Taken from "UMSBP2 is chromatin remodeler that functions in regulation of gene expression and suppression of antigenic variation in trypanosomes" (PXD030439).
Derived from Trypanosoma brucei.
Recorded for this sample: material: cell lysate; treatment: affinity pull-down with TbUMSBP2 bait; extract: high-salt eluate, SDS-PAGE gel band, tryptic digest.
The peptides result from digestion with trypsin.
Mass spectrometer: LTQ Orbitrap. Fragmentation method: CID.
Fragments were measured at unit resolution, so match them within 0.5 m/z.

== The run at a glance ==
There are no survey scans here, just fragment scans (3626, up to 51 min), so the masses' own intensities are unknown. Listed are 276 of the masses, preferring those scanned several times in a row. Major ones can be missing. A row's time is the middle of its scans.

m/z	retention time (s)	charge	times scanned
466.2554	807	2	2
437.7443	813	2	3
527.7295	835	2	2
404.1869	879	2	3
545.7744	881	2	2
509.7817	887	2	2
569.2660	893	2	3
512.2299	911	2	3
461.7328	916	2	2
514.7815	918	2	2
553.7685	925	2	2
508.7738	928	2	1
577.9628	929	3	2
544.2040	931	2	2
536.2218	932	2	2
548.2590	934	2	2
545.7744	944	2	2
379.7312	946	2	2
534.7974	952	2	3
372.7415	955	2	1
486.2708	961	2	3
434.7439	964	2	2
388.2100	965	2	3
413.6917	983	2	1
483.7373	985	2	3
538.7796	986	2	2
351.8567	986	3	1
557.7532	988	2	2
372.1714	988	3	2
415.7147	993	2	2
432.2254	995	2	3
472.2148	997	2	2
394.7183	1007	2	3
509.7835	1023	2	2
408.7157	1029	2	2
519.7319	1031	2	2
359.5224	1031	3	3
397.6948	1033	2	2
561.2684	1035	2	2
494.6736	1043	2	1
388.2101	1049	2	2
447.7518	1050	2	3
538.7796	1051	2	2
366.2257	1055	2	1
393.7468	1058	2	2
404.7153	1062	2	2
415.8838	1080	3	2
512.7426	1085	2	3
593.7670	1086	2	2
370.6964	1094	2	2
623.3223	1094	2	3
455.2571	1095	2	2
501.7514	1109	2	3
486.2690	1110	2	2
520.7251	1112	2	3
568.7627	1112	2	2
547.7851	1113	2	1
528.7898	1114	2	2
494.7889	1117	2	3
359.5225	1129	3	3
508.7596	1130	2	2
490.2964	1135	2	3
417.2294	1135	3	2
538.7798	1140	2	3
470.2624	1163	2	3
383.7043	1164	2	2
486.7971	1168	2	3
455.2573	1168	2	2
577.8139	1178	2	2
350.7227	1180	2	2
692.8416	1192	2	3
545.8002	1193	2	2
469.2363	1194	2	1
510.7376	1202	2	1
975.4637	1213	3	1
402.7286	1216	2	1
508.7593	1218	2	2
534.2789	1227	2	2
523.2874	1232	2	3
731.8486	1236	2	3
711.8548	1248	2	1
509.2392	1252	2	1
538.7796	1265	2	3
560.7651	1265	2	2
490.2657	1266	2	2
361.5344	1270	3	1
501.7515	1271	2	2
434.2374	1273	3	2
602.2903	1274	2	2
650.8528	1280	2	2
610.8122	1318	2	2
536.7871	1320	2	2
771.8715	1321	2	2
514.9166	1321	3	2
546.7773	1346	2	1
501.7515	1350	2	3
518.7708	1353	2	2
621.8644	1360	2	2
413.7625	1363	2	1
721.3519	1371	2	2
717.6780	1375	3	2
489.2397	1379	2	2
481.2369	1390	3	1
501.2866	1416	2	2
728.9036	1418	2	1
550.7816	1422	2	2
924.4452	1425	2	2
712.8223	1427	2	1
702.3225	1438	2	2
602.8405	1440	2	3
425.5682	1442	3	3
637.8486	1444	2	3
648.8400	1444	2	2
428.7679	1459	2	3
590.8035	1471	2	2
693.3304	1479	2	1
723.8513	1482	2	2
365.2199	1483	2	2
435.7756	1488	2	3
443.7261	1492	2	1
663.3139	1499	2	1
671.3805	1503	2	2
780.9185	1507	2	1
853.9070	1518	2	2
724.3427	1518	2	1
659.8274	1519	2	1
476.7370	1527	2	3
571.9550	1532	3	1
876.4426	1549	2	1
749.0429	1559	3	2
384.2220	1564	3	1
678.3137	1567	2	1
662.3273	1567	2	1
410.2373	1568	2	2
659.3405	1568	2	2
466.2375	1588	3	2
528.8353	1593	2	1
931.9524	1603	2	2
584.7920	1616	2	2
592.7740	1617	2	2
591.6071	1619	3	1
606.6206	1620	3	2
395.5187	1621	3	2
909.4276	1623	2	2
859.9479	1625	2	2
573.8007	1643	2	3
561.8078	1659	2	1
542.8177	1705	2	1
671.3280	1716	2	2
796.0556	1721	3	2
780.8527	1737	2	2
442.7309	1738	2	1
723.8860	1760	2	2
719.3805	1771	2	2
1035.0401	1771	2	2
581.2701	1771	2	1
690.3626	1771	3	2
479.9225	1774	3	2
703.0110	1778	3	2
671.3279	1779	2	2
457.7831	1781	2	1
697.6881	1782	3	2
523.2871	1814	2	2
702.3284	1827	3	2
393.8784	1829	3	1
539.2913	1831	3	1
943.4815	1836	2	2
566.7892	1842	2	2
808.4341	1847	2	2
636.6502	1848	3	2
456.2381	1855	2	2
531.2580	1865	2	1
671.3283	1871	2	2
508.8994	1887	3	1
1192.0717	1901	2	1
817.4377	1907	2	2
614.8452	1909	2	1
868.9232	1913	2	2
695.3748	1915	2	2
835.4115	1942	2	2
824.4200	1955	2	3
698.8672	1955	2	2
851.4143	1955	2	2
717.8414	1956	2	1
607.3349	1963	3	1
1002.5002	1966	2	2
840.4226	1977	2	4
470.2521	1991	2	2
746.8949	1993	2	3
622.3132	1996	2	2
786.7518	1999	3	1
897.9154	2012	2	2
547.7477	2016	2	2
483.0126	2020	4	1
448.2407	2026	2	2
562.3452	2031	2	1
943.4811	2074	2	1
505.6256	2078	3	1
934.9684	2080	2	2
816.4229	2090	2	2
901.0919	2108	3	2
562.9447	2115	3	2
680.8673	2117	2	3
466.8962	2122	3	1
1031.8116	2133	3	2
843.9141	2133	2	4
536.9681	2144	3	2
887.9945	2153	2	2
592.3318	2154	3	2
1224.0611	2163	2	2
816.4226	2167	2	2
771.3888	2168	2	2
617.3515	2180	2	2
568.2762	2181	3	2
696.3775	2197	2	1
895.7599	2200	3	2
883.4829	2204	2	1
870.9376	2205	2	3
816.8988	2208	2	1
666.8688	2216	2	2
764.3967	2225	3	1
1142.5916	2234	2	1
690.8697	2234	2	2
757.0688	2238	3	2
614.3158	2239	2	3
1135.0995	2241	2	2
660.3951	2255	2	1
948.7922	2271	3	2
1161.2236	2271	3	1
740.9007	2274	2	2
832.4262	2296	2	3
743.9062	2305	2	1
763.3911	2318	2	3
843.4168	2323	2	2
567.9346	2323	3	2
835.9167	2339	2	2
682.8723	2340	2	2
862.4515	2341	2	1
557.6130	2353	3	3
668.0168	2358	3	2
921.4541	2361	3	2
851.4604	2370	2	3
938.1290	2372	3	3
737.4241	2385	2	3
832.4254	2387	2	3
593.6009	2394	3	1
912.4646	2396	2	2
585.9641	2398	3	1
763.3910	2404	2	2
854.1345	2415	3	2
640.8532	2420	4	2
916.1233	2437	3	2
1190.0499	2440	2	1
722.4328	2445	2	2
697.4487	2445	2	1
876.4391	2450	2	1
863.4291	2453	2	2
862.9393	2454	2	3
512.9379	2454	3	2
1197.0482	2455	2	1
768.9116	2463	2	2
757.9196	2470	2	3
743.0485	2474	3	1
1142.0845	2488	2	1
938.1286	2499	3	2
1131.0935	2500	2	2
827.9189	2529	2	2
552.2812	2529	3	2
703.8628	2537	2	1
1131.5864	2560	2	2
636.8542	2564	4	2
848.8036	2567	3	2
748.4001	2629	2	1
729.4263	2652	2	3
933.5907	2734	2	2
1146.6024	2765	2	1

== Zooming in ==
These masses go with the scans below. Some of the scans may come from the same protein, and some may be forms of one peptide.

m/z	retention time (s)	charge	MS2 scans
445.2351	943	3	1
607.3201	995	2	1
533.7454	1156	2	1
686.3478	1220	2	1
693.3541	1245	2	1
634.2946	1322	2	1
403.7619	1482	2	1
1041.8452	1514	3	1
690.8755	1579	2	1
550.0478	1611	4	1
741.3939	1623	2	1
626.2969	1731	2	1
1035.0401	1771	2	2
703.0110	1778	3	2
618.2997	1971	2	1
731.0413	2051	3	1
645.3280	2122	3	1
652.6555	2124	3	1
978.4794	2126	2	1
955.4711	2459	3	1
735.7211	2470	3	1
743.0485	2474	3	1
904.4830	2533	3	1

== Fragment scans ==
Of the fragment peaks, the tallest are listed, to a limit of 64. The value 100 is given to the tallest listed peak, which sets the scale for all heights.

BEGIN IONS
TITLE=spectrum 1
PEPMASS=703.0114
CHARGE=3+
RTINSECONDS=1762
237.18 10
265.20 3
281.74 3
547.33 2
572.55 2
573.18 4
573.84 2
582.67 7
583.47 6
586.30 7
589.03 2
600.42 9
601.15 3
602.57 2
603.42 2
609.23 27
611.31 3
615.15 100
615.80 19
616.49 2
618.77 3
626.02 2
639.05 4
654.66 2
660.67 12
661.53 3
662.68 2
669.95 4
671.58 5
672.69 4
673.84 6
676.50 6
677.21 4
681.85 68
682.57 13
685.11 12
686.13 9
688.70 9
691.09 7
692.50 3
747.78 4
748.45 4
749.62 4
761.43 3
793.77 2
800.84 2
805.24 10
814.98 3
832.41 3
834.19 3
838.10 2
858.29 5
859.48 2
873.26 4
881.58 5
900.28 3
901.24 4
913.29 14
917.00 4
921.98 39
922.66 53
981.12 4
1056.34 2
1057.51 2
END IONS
What each peak is: -
Rank 1: not identified

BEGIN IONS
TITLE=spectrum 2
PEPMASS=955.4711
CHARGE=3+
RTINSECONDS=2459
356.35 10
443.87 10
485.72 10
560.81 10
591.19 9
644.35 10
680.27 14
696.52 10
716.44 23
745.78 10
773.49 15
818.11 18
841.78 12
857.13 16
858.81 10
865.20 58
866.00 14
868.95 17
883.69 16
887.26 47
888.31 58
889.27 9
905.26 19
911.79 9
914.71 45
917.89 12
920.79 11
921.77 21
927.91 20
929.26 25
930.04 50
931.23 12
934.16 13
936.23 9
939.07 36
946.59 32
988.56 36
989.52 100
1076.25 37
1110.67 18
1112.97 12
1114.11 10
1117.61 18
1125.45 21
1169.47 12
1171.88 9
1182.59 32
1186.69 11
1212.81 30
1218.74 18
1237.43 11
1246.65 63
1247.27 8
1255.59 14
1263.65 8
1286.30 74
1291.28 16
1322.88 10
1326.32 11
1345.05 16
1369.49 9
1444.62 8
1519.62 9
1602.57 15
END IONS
What each peak is: 887.26: y(7); 988.56: y(8); 1117.61: y(9); 1255.59: y(24)²⁺; 696.52: b(8); 914.71: b(10); 939.07: b(20)²⁺; 989.52: b(21)²⁺; 1212.81: b(25)²⁺; 1286.30: b(26)²⁺; 1186.69: y(10)-H2O; 1076.25: y(20)-H2O²⁺; 1246.65: y(24)-H2O²⁺; 930.04: b(20)-H2O²⁺; 716.44: b(15)²⁺ or y(5)-NH3
Rank 1: ALAVGANVAM[Oxidation]LGSM[Oxidation]IAGTSETPGEYFFK, very likely, 90%
Protein: Inosine-5'-monophosphate dehydrogenase (P50098)

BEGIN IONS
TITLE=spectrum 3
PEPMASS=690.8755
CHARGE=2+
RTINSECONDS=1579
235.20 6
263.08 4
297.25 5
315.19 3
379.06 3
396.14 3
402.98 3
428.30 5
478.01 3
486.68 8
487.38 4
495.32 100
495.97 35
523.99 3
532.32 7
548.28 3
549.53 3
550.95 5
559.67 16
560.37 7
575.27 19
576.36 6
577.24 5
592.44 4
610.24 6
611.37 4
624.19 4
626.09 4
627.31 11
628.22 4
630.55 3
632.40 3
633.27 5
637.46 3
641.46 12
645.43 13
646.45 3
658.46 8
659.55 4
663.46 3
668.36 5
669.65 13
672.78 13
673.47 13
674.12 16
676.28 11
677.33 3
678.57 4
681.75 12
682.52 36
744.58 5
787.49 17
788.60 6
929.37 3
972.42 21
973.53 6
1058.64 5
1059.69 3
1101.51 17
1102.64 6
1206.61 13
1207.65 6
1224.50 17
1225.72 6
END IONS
What each peak is: 592.44: y(4); 495.32: y(8)²⁺; 559.67: y(9)²⁺; 641.46: y(10)²⁺; 263.08: b(2); 676.28: b(6); 1206.61: b(10); 428.30: y(3)-NH3; 575.27: y(4)-NH3; 787.49: y(6)-NH3; 972.42: y(8)-NH3; 1101.51: y(9)-NH3; 658.46: b(6)-H2O; 235.20: a(2); 681.75: precursor-H2O²⁺; 576.36: y(4)-NH3 isotope; 659.55: b(6)-H2O isotope; 677.33: b(6) isotope; 788.60: y(6)-NH3 isotope; 973.53: y(8)-NH3 isotope; 1102.64: y(9)-NH3 isotope; 1207.65: b(10) isotope
Rank 1: VYEGQVLFNRR, near certain, 99%
Protein: Inosine-5'-monophosphate dehydrogenase (P50098)

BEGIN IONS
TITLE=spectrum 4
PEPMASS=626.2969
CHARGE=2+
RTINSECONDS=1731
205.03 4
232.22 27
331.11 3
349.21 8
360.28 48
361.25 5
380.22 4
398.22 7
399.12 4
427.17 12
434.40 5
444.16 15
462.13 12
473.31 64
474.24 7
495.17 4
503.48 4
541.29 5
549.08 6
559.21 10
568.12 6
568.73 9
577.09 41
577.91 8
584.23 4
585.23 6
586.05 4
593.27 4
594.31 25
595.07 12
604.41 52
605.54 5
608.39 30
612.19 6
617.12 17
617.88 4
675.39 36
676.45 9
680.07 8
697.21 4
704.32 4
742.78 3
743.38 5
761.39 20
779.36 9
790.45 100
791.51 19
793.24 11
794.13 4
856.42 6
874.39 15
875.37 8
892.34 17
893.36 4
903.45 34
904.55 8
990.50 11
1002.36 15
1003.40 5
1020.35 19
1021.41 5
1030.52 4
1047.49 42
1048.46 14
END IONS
What each peak is: 232.22: y(2); 360.28: y(3); 473.31: y(4); 604.41: y(5); 675.39: y(6); 790.45: y(7); 903.45: y(8); 990.50: y(9); 1047.49: y(10); 205.03: b(2); 349.21: b(4); 462.13: b(5); 577.09: b(6); 779.36: b(8); 892.34: b(9); 1020.35: b(10); 1030.52: y(10)-NH3; 331.11: b(4)-H2O; 444.16: b(5)-H2O; 559.21: b(6)-H2O; 761.39: b(8)-H2O; 874.39: b(9)-H2O; 1002.36: b(10)-H2O; 617.12: precursor-H2O²⁺; 361.25: y(3) isotope; 474.24: y(4) isotope; 577.91: b(6) isotope; 605.54: y(5) isotope; 676.45: y(6) isotope; 791.51: y(7) isotope; 875.37: b(9)-H2O isotope; 893.36: b(9) isotope; 904.55: y(8) isotope; 1021.41: b(10) isotope; 1048.46: y(10) isotope
Rank 1: GM[Oxidation]GSIDAMLQGR, near certain, 99%
Protein: Inosine-5'-monophosphate dehydrogenase (P50098)

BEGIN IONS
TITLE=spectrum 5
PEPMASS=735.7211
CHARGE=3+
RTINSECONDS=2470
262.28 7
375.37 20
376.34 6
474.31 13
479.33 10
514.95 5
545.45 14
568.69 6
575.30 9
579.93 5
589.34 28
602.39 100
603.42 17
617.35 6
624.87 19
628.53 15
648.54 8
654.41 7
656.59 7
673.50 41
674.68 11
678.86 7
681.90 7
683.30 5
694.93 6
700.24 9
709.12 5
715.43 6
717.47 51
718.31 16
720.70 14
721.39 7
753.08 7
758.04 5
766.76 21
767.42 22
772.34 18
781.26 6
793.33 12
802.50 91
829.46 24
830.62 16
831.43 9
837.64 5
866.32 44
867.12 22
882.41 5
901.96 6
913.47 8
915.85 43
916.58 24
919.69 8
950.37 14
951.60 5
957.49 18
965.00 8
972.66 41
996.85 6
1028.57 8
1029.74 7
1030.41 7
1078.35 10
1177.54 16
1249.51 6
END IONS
What each peak is: 262.28: y(2); 375.37: y(3); 474.31: y(4); 545.45: y(5); 602.39: y(6); 673.50: y(7); 772.34: y(8); 829.46: y(9); 957.49: y(10); 479.33: y(10)²⁺; 1028.57: y(11); 514.95: y(11)²⁺; 628.53: y(13)²⁺; 965.00: y(19)²⁺; 950.37: b(8); 1078.35: b(9); 1177.54: b(10); 624.87: b(11)²⁺; 717.47: b(13)²⁺; 766.76: b(14)²⁺; 802.50: b(15)²⁺; 866.32: b(17)²⁺; 915.85: b(18)²⁺; 972.66: b(19)²⁺; 758.04: b(14)-H2O²⁺; 793.33: b(15)-H2O²⁺; 589.34: b(10)²⁺ or b(5)-H2O; 376.34: y(3) isotope; 603.42: y(6) isotope; 674.68: y(7) isotope; 830.62: y(9) isotope
Rank 1: YLSENETLQVAQGVAGAVLDK, near certain, 99%
Protein: Inosine-5'-monophosphate dehydrogenase (P50098)

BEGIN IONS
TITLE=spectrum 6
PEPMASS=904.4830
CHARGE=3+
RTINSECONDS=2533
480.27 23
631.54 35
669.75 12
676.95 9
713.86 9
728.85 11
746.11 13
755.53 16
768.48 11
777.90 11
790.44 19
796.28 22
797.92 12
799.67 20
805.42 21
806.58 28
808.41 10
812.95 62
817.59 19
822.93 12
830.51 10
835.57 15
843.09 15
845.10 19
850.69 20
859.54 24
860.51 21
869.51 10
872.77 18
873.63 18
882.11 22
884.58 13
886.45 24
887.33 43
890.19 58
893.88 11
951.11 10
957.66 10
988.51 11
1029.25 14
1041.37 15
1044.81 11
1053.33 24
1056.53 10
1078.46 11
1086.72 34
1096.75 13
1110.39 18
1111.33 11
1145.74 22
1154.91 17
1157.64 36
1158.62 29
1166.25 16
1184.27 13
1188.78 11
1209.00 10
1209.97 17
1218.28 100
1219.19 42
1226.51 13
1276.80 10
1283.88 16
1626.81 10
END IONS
What each peak is: -
Rank 1: no peptide assigned

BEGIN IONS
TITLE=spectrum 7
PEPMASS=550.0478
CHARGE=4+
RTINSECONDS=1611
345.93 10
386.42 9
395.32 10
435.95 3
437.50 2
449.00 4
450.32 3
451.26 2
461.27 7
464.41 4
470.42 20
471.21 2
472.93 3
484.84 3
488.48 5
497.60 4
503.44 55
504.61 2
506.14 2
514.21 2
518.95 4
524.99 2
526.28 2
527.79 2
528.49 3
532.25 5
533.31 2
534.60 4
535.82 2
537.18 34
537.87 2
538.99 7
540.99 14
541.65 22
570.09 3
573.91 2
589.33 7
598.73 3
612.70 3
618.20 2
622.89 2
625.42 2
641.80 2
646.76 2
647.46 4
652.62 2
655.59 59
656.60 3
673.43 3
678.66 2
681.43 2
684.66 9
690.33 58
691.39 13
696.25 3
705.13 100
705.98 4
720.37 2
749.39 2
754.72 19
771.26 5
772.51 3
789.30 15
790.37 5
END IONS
What each peak is: 461.27: y(4); 589.33: y(5); 690.33: y(6); 345.93: y(6)²⁺; 789.30: y(7); 395.32: y(7)²⁺; 655.59: b(12)²⁺; 705.13: b(13)²⁺; 470.42: b(13)³⁺; 754.72: b(14)²⁺; 503.44: b(14)³⁺; 537.18: b(15)³⁺; 684.66: b(19)³⁺ or y(19)-H2O³⁺; 691.39: y(6) isotope; 790.37: y(7) isotope
Rank 1: KTYPHLEVVAGNVVTQDQAK, near certain, 99%
Protein: Inosine-5'-monophosphate dehydrogenase (P50098)

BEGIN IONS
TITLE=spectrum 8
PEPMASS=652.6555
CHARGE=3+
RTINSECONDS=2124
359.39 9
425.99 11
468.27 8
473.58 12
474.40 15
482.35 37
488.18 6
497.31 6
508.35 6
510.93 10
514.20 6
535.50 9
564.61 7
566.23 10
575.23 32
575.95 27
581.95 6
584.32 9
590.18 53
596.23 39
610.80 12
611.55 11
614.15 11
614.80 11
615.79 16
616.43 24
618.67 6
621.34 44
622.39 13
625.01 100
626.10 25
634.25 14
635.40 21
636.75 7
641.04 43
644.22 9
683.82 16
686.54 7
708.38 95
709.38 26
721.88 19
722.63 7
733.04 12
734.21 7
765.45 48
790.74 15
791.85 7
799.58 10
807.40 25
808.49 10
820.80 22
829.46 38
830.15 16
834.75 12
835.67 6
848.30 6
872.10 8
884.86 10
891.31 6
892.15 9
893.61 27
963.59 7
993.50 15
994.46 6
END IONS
What each peak is: 359.39: y(3); 474.40: y(4); 621.34: y(5); 708.38: y(6); 807.40: y(7); 993.50: y(9); 686.54: y(12)²⁺; 721.88: y(13)²⁺; 765.45: y(14)²⁺; 829.46: y(15)²⁺; 893.61: y(16)²⁺; 514.20: b(5); 963.59: b(9); 482.35: b(9)²⁺; 510.93: b(10)²⁺; 575.23: b(11)²⁺; 625.01: b(12)²⁺; 799.58: b(15)²⁺; 566.23: b(11)-H2O²⁺; 615.79: b(12)-H2O²⁺; 733.04: b(14)-H2O²⁺; 709.38: y(6) isotope; 808.49: y(7) isotope; 994.46: y(9) isotope
Rank 1: GLQQSAQDIGEVSFDAIR plus a sodium ion in place of a proton (+21.982 Da), site not determined, very likely, 90%
Protein: Inosine-5'-monophosphate dehydrogenase (P50098)

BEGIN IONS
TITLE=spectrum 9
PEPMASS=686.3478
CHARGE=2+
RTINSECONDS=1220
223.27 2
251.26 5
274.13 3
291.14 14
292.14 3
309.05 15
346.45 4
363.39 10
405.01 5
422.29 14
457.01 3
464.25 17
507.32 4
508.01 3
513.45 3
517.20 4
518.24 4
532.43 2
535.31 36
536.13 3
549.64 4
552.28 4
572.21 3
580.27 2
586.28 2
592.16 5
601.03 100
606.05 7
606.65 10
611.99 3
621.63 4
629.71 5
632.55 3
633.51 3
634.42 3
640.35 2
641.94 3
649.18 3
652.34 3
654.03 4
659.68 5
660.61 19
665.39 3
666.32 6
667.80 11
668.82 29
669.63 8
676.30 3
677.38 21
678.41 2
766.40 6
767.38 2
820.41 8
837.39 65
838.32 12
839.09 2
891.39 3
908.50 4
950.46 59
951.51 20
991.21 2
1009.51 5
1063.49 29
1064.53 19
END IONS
What each peak is: 363.39: y(3); 464.25: y(4); 837.39: y(8); 950.46: y(9); 1063.49: y(10); 601.03: y(11)²⁺; 309.05: b(3); 422.29: b(4); 766.40: b(7); 908.50: b(9); 1009.51: b(10); 291.14: b(3)-H2O; 891.39: b(9)-NH3; 507.32: a(5); 535.31: y(5) or b(5); 767.38: b(7) isotope; 838.32: y(8) isotope; 951.51: y(9) isotope; 1064.53: y(10) isotope
Rank 1: NGHLLC[Carbamidomethyl]AAATSTR, near certain, 99%
Protein: Inosine-5'-monophosphate dehydrogenase (P50098)

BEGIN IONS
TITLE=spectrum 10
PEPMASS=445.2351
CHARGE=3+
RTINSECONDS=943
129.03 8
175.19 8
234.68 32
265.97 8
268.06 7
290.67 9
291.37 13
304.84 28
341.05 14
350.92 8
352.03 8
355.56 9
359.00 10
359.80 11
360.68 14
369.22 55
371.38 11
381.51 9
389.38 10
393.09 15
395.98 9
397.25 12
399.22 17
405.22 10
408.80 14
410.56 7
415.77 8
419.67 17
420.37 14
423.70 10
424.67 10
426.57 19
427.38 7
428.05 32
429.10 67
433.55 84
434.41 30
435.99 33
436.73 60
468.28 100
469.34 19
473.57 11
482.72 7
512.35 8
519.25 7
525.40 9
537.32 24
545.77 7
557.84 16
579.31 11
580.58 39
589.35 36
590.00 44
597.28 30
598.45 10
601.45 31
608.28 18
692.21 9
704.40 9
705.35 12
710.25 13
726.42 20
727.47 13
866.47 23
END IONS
What each peak is: 175.19: y(1); 371.38: y(3); 468.28: y(4); 234.68: y(4)²⁺; 597.28: y(5); 726.42: y(6); 399.22: y(7)²⁺; 525.40: y(9)²⁺; 589.35: y(10)²⁺; 537.32: b(5); 608.28: b(6); 304.84: b(6)²⁺; 369.22: b(7)²⁺; 866.47: b(8); 433.55: b(8)²⁺; 482.72: b(9)²⁺; 580.58: b(11)²⁺; 579.31: y(5)-H2O; 268.06: b(3)-NH3; 519.25: b(5)-H2O; 424.67: b(8)-H2O²⁺; 469.34: y(4) isotope; 598.45: y(5) isotope
Rank 1: GVKDHAEEPPVR, near certain, 99%
Protein: RRM domain-containing protein (Tb10.61.3120, Q388L9)

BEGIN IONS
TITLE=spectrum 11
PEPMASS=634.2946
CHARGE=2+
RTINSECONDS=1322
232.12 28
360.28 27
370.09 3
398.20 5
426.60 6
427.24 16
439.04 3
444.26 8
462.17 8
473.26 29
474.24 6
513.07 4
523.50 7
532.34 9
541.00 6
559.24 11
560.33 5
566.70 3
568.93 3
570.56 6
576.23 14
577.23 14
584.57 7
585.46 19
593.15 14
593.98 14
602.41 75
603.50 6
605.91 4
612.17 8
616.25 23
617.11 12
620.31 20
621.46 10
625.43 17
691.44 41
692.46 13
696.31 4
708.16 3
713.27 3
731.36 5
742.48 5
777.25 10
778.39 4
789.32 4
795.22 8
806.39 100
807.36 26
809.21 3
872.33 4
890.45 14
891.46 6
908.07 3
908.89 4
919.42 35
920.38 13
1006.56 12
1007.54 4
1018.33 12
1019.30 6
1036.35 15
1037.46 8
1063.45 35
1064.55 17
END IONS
Against scan 4, this peptide measures about 16.00 Da heavier. The peaks in common include scan 4's b(5), b(6), y(2), y(3) and y(4). Moved by the same mass: that scan's b(8) to 795.22, b(10) to 1036.35, y(5) to 620.31, y(6) to 691.44, y(7) to 806.39.
What each peak is: 232.12: y(2); 360.28: y(3); 473.26: y(4); 620.31: y(5); 691.44: y(6); 806.39: y(7); 919.42: y(8); 1006.56: y(9); 1063.45: y(10); 532.34: y(10)²⁺; 605.91: y(11)²⁺; 462.17: b(5); 577.23: b(6); 795.22: b(8); 1036.35: b(10); 602.41: y(5)-H2O; 789.32: y(7)-NH3; 444.26: b(5)-H2O; 559.24: b(6)-H2O; 777.25: b(8)-H2O; 890.45: b(9)-H2O; 1018.33: b(10)-H2O; 625.43: precursor-H2O²⁺; 474.24: y(4) isotope; 603.50: y(5)-H2O isotope; 621.46: y(5) isotope; 692.46: y(6) isotope; 778.39: b(8)-H2O isotope; 807.36: y(7) isotope; 891.46: b(9)-H2O isotope; 920.38: y(8) isotope; 1007.54: y(9) isotope; 1019.30: b(10)-H2O isotope; 1037.46: b(10) isotope; 1064.55: y(10) isotope
Rank 1: GM[Oxidation]GSIDAM[Oxidation]LQGR, near certain, 99%
Protein: Inosine-5'-monophosphate dehydrogenase (P50098)

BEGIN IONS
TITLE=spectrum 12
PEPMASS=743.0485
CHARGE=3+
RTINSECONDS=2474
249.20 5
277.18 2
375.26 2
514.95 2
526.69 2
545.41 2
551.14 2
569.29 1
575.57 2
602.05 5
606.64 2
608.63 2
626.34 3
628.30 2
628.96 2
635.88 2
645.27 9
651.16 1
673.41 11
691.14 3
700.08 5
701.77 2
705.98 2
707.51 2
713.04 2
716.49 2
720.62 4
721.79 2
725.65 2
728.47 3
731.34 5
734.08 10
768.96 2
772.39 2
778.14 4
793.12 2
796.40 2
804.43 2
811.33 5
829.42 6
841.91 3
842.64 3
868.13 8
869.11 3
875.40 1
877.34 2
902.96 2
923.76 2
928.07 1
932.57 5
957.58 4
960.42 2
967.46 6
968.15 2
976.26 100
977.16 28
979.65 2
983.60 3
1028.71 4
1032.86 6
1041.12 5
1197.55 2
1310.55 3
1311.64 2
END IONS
Relative to scan 5, the neutral mass is about 21.98 Da heavier. Recurring here: scan 5's y(7), y(9), y(10) and y(11). Shifted by that mass, divided by the ion's charge: that scan's b(13)²⁺ to 728.47, b(14)²⁺ to 778.14, b(19)²⁺ to 983.60, y(19)²⁺ to 976.26.
What each peak is: 673.41: y(7); 829.42: y(9); 957.58: y(10); 1028.71: y(11); 868.13: y(17)²⁺; 932.57: y(18)²⁺; 976.26: y(19)²⁺; 700.08: b(12)²⁺; 728.47: b(13)²⁺; 778.14: b(14)²⁺; 841.91: b(16)²⁺; 983.60: b(19)²⁺; 1041.12: b(20)²⁺; 768.96: b(14)-H2O²⁺; 804.43: b(15)-H2O²⁺; 249.20: a(2)
Rank 1: YLSENETLQVAQGVAGAVLDK and a sodium ion in place of a proton (+21.982 Da), position not fixed by the fragments, very likely, 90%
Protein: Inosine-5'-monophosphate dehydrogenase (P50098)

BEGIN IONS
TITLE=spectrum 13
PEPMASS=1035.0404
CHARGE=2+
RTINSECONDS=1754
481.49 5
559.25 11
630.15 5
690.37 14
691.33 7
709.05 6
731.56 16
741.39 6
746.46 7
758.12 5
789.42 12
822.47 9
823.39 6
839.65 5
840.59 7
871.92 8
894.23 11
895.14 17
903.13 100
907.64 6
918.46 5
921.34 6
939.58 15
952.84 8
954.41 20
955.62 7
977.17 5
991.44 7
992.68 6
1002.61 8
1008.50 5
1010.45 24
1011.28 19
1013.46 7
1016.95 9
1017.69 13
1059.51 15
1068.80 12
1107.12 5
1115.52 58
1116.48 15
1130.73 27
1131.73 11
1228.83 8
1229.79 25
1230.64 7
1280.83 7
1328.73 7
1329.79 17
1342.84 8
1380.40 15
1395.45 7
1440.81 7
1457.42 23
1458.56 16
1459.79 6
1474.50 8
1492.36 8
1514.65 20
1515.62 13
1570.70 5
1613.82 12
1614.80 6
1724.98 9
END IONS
What each peak is: 690.37: y(6); 789.42: y(7); 1002.61: y(9); 1059.51: y(10); 1130.73: y(11); 1229.79: y(12); 1328.73: y(13); 1570.70: y(15); 903.13: y(17)²⁺; 741.39: b(6); 840.59: b(7); 939.58: b(8); 1010.45: b(9); 1280.83: b(12); 1440.81: y(14)-NH3; 894.23: y(17)-H2O²⁺; 822.47: b(7)-H2O; 921.34: b(8)-H2O; 691.33: y(6) isotope; 823.39: b(7)-H2O isotope; 1011.28: b(9) isotope; 1131.73: y(11) isotope; 1230.64: y(12) isotope
Rank 1: TYPHLEVVAGNVVTQDQAK, near certain, 99%
Protein: Inosine-5'-monophosphate dehydrogenase (P50098)

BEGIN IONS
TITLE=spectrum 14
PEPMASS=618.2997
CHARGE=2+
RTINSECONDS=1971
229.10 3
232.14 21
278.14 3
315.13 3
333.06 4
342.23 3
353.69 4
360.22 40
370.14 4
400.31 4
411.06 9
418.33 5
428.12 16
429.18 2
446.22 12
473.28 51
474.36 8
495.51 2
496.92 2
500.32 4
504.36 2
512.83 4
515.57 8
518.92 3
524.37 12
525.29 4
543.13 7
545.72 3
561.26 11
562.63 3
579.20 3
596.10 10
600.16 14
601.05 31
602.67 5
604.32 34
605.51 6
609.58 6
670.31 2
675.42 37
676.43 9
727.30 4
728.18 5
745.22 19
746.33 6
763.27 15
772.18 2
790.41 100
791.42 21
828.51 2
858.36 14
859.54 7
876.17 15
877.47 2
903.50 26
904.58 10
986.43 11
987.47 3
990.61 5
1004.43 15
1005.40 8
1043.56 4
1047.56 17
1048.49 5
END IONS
Against scan 4, this peptide measures about 15.99 Da lighter. The peaks in common include that scan's y(3), y(4), y(5), y(6), y(7), y(8), y(9) and y(10). Moved by the same mass: that scan's b(4) to 333.06, b(5) to 446.22, b(6) to 561.26, b(8) to 763.27, b(10) to 1004.43.
What each peak is: 232.14: y(2); 360.22: y(3); 473.28: y(4); 604.32: y(5); 675.42: y(6); 790.41: y(7); 903.50: y(8); 990.61: y(9); 1047.56: y(10); 524.37: y(10)²⁺; 333.06: b(4); 446.22: b(5); 561.26: b(6); 763.27: b(8); 1004.43: b(10); 342.23: y(3)-H2O; 315.13: b(4)-H2O; 428.12: b(5)-H2O; 745.22: b(8)-H2O; 858.36: b(9)-H2O; 986.43: b(10)-H2O; 1043.56: b(11)-H2O; 474.36: y(4) isotope; 605.51: y(5) isotope; 676.43: y(6) isotope; 746.33: b(8)-H2O isotope; 791.42: y(7) isotope; 859.54: b(9)-H2O isotope; 904.58: y(8) isotope; 1005.40: b(10) isotope; 1048.49: y(10) isotope
Rank 1: GMGSIDAMLQGR, near certain, 99%
Protein: Inosine-5'-monophosphate dehydrogenase (P50098)

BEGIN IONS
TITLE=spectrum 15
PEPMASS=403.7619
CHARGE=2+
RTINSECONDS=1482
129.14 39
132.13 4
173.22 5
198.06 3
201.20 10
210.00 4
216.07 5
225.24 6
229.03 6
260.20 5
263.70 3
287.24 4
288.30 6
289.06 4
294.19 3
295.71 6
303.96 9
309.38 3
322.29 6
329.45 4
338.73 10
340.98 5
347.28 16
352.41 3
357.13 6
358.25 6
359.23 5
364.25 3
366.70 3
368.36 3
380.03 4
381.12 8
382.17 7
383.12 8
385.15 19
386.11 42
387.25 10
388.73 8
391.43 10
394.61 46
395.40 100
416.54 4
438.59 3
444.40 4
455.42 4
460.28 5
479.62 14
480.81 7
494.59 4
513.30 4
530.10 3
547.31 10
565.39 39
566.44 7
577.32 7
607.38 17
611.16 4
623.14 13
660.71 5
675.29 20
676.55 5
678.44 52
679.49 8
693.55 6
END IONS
What each peak is: 132.13: y(1); 260.20: y(2); 347.28: y(3); 565.39: y(5); 678.44: y(6); 460.28: b(4); 547.31: b(5); 675.29: b(6); 225.24: b(2)-NH3; 394.61: precursor-H2O²⁺; 566.44: y(5) isotope; 679.49: y(6) isotope
Rank 1: KLFASKL, near certain, 98%
Protein: Inosine-5'-monophosphate dehydrogenase (P50098)

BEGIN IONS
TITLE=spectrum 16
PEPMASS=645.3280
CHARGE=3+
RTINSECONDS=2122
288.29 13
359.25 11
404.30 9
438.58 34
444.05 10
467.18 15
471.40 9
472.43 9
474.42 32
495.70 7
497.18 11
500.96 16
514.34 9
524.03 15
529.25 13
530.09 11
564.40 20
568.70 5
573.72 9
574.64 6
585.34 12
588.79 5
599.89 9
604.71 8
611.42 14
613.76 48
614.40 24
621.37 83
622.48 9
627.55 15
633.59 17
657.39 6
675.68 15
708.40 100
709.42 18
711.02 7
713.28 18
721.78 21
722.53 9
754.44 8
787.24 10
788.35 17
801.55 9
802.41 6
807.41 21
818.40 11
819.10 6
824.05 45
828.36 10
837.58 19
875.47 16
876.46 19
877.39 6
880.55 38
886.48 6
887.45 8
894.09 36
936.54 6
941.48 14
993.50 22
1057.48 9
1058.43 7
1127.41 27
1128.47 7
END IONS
Against scan 8, the neutral mass is about 21.98 Da lighter. The peaks in common include scan 8's b(5), y(3), y(4), y(5), y(6), y(7) and y(9). Shifted by that mass, divided by the ion's charge: that scan's b(9) to 941.48, b(9)²⁺ to 471.40, b(11)²⁺ to 564.40, b(12)²⁺ to 613.76, b(15)²⁺ to 788.35.
What each peak is: 288.29: y(2); 359.25: y(3); 474.42: y(4); 621.37: y(5); 708.40: y(6); 807.41: y(7); 404.30: y(7)²⁺; 936.54: y(8); 993.50: y(9); 611.42: y(11)²⁺; 675.68: y(12)²⁺; 711.02: y(13)²⁺; 754.44: y(14)²⁺; 818.40: y(15)²⁺; 514.34: b(5); 585.34: b(6); 713.28: b(7); 828.36: b(8); 941.48: b(9); 471.40: b(9)²⁺; 564.40: b(11)²⁺; 613.76: b(12)²⁺; 657.39: b(13)²⁺; 788.35: b(15)²⁺; 824.05: b(16)²⁺; 880.55: b(17)²⁺; 604.71: b(12)-H2O²⁺; 497.18: y(9)²⁺ or b(5)-NH3; 622.48: y(5) isotope; 709.42: y(6) isotope
Rank 1: GLQQSAQDIGEVSFDAIR, near certain, 99%
Protein: Inosine-5'-monophosphate dehydrogenase (P50098)

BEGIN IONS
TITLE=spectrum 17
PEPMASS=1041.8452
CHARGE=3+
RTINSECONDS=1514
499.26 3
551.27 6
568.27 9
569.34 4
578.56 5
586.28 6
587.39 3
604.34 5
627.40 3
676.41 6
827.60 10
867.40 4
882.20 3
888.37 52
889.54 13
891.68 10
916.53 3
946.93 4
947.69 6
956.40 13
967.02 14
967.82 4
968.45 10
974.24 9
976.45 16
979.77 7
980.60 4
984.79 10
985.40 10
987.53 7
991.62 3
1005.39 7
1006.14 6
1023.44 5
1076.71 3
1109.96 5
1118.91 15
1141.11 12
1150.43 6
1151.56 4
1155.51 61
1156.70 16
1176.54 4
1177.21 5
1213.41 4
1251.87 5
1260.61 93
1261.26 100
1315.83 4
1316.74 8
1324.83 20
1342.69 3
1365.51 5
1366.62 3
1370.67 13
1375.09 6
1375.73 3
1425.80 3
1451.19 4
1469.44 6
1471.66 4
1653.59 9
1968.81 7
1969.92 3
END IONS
What each peak is: 676.41: y(6); 888.37: y(8); 987.53: y(9); 1155.51: y(11); 1370.67: y(14); 1653.59: y(17); 827.60: y(17)²⁺; 891.68: y(18)²⁺; 956.40: y(19)²⁺; 1005.39: y(20)²⁺; 1076.71: y(22)²⁺; 1141.11: y(23)²⁺; 1176.54: y(24)²⁺; 1375.09: y(28)²⁺; 1425.80: y(29)²⁺; 1469.44: y(30)²⁺; 604.34: b(6); 1213.41: b(13); 1342.69: b(14); 1968.81: b(21); 985.40: b(21)²⁺; 1118.91: b(24)²⁺; 946.93: y(19)-H2O²⁺; 586.28: b(6)-H2O; 976.45: b(21)-NH3²⁺ or b(21)-H2O²⁺; 1260.61: y(26)²⁺ or b(27)²⁺; 1324.83: y(27)²⁺ or b(28)²⁺; 889.54: y(8) isotope; 1156.70: y(11) isotope; 1969.92: b(21) isotope
Rank 1: VSSTTQPAAEAAVEKPADSGAPAVPDAEAETR, near certain, 99%
Protein: RRM domain-containing protein (Tb10.61.3120, Q388L9)

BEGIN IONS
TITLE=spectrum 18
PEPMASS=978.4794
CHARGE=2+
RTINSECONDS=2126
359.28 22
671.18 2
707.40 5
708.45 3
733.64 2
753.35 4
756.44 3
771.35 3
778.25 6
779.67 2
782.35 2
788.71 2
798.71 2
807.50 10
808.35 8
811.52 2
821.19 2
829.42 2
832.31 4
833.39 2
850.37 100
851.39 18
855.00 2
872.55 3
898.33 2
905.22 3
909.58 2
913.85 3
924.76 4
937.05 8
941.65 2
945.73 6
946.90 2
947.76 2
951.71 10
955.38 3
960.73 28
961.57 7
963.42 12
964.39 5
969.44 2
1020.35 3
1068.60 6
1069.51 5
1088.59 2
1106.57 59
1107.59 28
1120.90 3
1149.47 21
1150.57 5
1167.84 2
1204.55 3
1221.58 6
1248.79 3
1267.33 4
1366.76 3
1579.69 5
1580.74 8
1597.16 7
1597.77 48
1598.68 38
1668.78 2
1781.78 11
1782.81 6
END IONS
The same neutral mass as scan 8, in a different charge state and at about the same time. The peaks in common include that scan's b(9), y(3), y(7) and y(15)²⁺.
What each peak is: 359.28: y(3); 807.50: y(7); 1106.57: y(10); 829.42: y(15)²⁺; 850.37: b(8); 963.42: b(9); 1020.35: b(10); 1149.47: b(11); 1597.77: b(15); 1668.78: b(16); 1781.78: b(17); 1088.59: y(10)-H2O; 832.31: b(8)-H2O; 1579.69: b(15)-H2O; 1580.74: b(15)-NH3; 851.39: b(8) isotope; 964.39: b(9) isotope; 1107.59: y(10) isotope; 1150.57: b(11) isotope; 1598.68: b(15) isotope; 1782.81: b(17) isotope
Rank 1: GLQQSAQDIGEVSFDAIR and a sodium ion in place of a proton (+21.982 Da), position not fixed by the fragments, very likely, 90%
Protein: Inosine-5'-monophosphate dehydrogenase (P50098)

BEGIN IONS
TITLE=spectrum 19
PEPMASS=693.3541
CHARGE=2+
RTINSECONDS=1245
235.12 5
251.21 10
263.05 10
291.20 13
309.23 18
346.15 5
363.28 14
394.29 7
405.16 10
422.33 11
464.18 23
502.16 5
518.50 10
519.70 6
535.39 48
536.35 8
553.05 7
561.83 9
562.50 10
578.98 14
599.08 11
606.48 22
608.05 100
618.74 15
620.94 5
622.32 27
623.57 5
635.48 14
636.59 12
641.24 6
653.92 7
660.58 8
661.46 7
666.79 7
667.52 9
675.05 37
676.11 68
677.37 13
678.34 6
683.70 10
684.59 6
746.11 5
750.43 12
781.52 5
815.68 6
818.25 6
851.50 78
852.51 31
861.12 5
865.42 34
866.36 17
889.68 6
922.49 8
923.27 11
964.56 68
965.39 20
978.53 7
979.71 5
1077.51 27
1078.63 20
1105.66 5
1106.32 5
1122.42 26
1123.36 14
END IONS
Against scan 9, this peptide measures about 14.01 Da heavier. Shared peaks include scan 9's b(3), b(4), y(3) and y(4). Shifted by that mass, divided by the ion's charge: that scan's b(9) to 922.49, y(8) to 851.50, y(9) to 964.56, y(10) to 1077.51, y(11)²⁺ to 608.05.
What each peak is: 363.28: y(3); 464.18: y(4); 606.48: y(6); 677.37: y(7); 851.50: y(8); 964.56: y(9); 1077.51: y(10); 608.05: y(11)²⁺; 309.23: b(3); 422.33: b(4); 922.49: b(9); 599.08: y(11)-H2O²⁺; 291.20: b(3)-H2O; 405.16: b(4)-NH3; 394.29: a(4); 535.39: y(5) or b(5); 678.34: y(7) isotope; 852.51: y(8) isotope; 965.39: y(9) isotope; 1078.63: y(10) isotope
Rank 1: NGHLLC[Propionamide]AAATSTR, likely, 70%
Protein: Inosine-5'-monophosphate dehydrogenase (P50098), if the peptide is right

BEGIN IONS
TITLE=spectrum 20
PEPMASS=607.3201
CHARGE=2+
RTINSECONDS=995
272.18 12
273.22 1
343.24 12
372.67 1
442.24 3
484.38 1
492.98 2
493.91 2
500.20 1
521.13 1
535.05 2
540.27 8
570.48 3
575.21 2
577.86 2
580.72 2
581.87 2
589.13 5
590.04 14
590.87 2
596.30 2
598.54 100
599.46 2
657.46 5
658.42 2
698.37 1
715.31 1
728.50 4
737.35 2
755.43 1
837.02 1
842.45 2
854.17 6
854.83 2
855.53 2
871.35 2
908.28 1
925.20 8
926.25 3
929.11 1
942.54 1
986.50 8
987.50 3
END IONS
What each peak is: 272.18: y(2); 343.24: y(3); 442.24: y(4); 570.48: y(5); 657.46: y(6); 728.50: y(7); 986.50: y(10); 871.35: b(9); 540.27: b(6)-NH3; 598.54: precursor-H2O²⁺; 658.42: y(6) isotope; 987.50: y(10) isotope
Rank 1: QVGSNASQVAPR, near certain, 99%
Protein: RRM domain-containing protein (Tb10.61.3120, Q388L9)

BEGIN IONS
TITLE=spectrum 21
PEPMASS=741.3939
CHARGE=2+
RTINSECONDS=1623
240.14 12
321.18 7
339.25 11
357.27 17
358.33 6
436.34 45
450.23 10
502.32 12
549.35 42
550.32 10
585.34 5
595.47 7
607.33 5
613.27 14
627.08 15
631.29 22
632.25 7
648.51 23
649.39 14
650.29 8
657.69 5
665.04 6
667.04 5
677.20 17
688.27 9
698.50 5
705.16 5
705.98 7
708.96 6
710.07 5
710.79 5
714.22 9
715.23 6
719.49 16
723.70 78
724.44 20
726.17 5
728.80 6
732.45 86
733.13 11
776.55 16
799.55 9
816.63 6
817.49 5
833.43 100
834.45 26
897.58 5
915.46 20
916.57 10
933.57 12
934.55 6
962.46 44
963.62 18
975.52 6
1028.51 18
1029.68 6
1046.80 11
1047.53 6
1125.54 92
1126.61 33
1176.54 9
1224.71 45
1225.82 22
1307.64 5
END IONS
What each peak is: 436.34: y(3); 549.35: y(4); 648.51: y(5); 776.55: y(6); 833.43: y(7); 962.46: y(8); 1125.54: y(9); 1224.71: y(10); 677.20: y(11)²⁺; 357.27: b(3); 649.39: b(5); 933.57: b(8); 1307.64: b(11); 240.14: b(2)-H2O; 339.25: b(3)-H2O; 502.32: b(4)-H2O; 631.29: b(5)-H2O; 915.46: b(8)-H2O; 1028.51: b(9)-H2O; 732.45: precursor-H2O²⁺; 550.32: y(4) isotope; 916.57: b(8)-H2O isotope; 934.55: b(8) isotope; 963.62: y(8) isotope; 1126.61: y(9) isotope; 1225.82: y(10) isotope
Rank 1: EKVYEGQVLFNR, near certain, 99%
Protein: Inosine-5'-monophosphate dehydrogenase (P50098)

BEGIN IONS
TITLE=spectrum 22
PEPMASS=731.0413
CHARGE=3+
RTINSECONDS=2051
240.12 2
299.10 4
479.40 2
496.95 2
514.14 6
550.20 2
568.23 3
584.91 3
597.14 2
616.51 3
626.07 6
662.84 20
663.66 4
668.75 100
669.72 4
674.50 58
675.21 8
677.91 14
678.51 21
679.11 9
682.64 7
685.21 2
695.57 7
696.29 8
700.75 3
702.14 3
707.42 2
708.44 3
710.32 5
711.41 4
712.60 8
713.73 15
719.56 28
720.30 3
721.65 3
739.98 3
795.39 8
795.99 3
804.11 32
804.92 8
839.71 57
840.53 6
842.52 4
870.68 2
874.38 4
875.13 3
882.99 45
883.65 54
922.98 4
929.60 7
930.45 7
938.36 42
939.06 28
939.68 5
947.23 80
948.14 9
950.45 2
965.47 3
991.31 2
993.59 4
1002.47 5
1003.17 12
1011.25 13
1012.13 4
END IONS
Against scan 16, the neutral mass is about 257.14 Da heavier. Recurring here: scan 16's b(5). Moved by the same mass, divided by the ion's charge: that scan's y(3) to 616.51 (y(5) here), y(6) to 965.47 (y(8) here), y(11)²⁺ to 739.98 (y(13)²⁺ here), y(12)²⁺ to 804.11 (y(14)²⁺ here), y(13)²⁺ to 839.71 (y(15)²⁺ here).
What each peak is: 616.51: y(5); 965.47: y(8); 739.98: y(13)²⁺; 804.11: y(14)²⁺; 839.71: y(15)²⁺; 882.99: y(16)²⁺; 947.23: y(17)²⁺; 1011.25: y(18)²⁺; 674.50: y(18)³⁺; 299.10: b(3); 514.14: b(5); 568.23: b(6)-NH3; 696.29: b(7)-NH3
Rank 1: GLQQSAQDIGEVSFDAIREK, near certain, 99%
Protein: Inosine-5'-monophosphate dehydrogenase (P50098)

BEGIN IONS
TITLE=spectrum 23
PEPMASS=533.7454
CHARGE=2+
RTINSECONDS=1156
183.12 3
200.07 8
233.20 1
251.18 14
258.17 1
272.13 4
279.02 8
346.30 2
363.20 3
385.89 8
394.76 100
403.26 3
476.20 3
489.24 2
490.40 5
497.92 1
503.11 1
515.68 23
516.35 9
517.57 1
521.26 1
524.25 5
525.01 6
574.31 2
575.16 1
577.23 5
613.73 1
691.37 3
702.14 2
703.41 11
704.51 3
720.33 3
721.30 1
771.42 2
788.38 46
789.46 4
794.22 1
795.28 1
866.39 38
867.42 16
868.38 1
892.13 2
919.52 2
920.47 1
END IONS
What each peak is: 403.26: y(3); 691.37: y(6); 788.38: y(7); 394.76: y(7)²⁺; 476.20: y(8)²⁺; 279.02: b(2); 272.13: y(2)-H2O; 771.42: y(7)-NH3; 385.89: y(7)-H2O²⁺; 251.18: a(2); 789.46: y(7) isotope
Rank 1: DYPNSSLDR, near certain, 99%
Protein: Inosine-5'-monophosphate dehydrogenase (P50098)

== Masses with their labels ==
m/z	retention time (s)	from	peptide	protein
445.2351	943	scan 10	GVKDHAEEPPVR	RRM domain-containing protein (Q388L9)
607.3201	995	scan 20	QVGSNASQVAPR	RRM domain-containing protein (Q388L9)
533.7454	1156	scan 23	DYPNSSLDR	Inosine-5'-monophosphate dehydrogenase (P50098)
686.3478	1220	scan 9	NGHLLC[Carbamidomethyl]AAATSTR	Inosine-5'-monophosphate dehydrogenase (P50098)
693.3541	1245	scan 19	NGHLLC[Propionamide]AAATSTR (uncertain)	Inosine-5'-monophosphate dehydrogenase (P50098), if the peptide is right
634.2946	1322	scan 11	GM[Oxidation]GSIDAM[Oxidation]LQGR	Inosine-5'-monophosphate dehydrogenase (P50098)
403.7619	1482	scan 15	KLFASKL	Inosine-5'-monophosphate dehydrogenase (P50098)
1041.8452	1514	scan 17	VSSTTQPAAEAAVEKPADSGAPAVPDAEAETR	RRM domain-containing protein (Q388L9)
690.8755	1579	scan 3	VYEGQVLFNRR	Inosine-5'-monophosphate dehydrogenase (P50098)
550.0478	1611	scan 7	KTYPHLEVVAGNVVTQDQAK	Inosine-5'-monophosphate dehydrogenase (P50098)
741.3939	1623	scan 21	EKVYEGQVLFNR	Inosine-5'-monophosphate dehydrogenase (P50098)
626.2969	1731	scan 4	GM[Oxidation]GSIDAMLQGR	Inosine-5'-monophosphate dehydrogenase (P50098)
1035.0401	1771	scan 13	TYPHLEVVAGNVVTQDQAK	Inosine-5'-monophosphate dehydrogenase (P50098)
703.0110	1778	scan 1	unlabelled	-
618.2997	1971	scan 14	GMGSIDAMLQGR	Inosine-5'-monophosphate dehydrogenase (P50098)
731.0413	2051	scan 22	GLQQSAQDIGEVSFDAIREK	Inosine-5'-monophosphate dehydrogenase (P50098)
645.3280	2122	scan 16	GLQQSAQDIGEVSFDAIR	Inosine-5'-monophosphate dehydrogenase (P50098)
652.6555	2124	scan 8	GLQQSAQDIGEVSFDAIR + a sodium ion in place of a proton (+21.982 Da) (site open)	Inosine-5'-monophosphate dehydrogenase (P50098)
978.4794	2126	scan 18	GLQQSAQDIGEVSFDAIR and a sodium ion in place of a proton (+21.982 Da), position not fixed by the fragments	Inosine-5'-monophosphate dehydrogenase (P50098)
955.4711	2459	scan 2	ALAVGANVAM[Oxidation]LGSM[Oxidation]IAGTSETPGEYFFK	Inosine-5'-monophosphate dehydrogenase (P50098)
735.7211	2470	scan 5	YLSENETLQVAQGVAGAVLDK	Inosine-5'-monophosphate dehydrogenase (P50098)
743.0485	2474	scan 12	YLSENETLQVAQGVAGAVLDK with a sodium ion in place of a proton (+21.982 Da) (unlocalised)	Inosine-5'-monophosphate dehydrogenase (P50098)
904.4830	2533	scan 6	unlabelled	-

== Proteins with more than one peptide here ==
- Scans 2, 3, 4, 5, 7, 8, 9, 11, 12, 13, 14, 15, 16, 18, 21, 22 and 23: 12 peptides of Inosine-5'-monophosphate dehydrogenase (P50098). These scans cover residues 226-247, 286-305, 370-397, 407-418, 424-444, 457-487 and 506-512 of its 512 residues. Scan 19 may belong here too.
- Scans 10, 17 and 20: 3 peptides of RRM domain-containing protein (Tb10.61.3120, Q388L9). These scans cover residues 64-95, 109-120 and 126-137 of its 323 residues.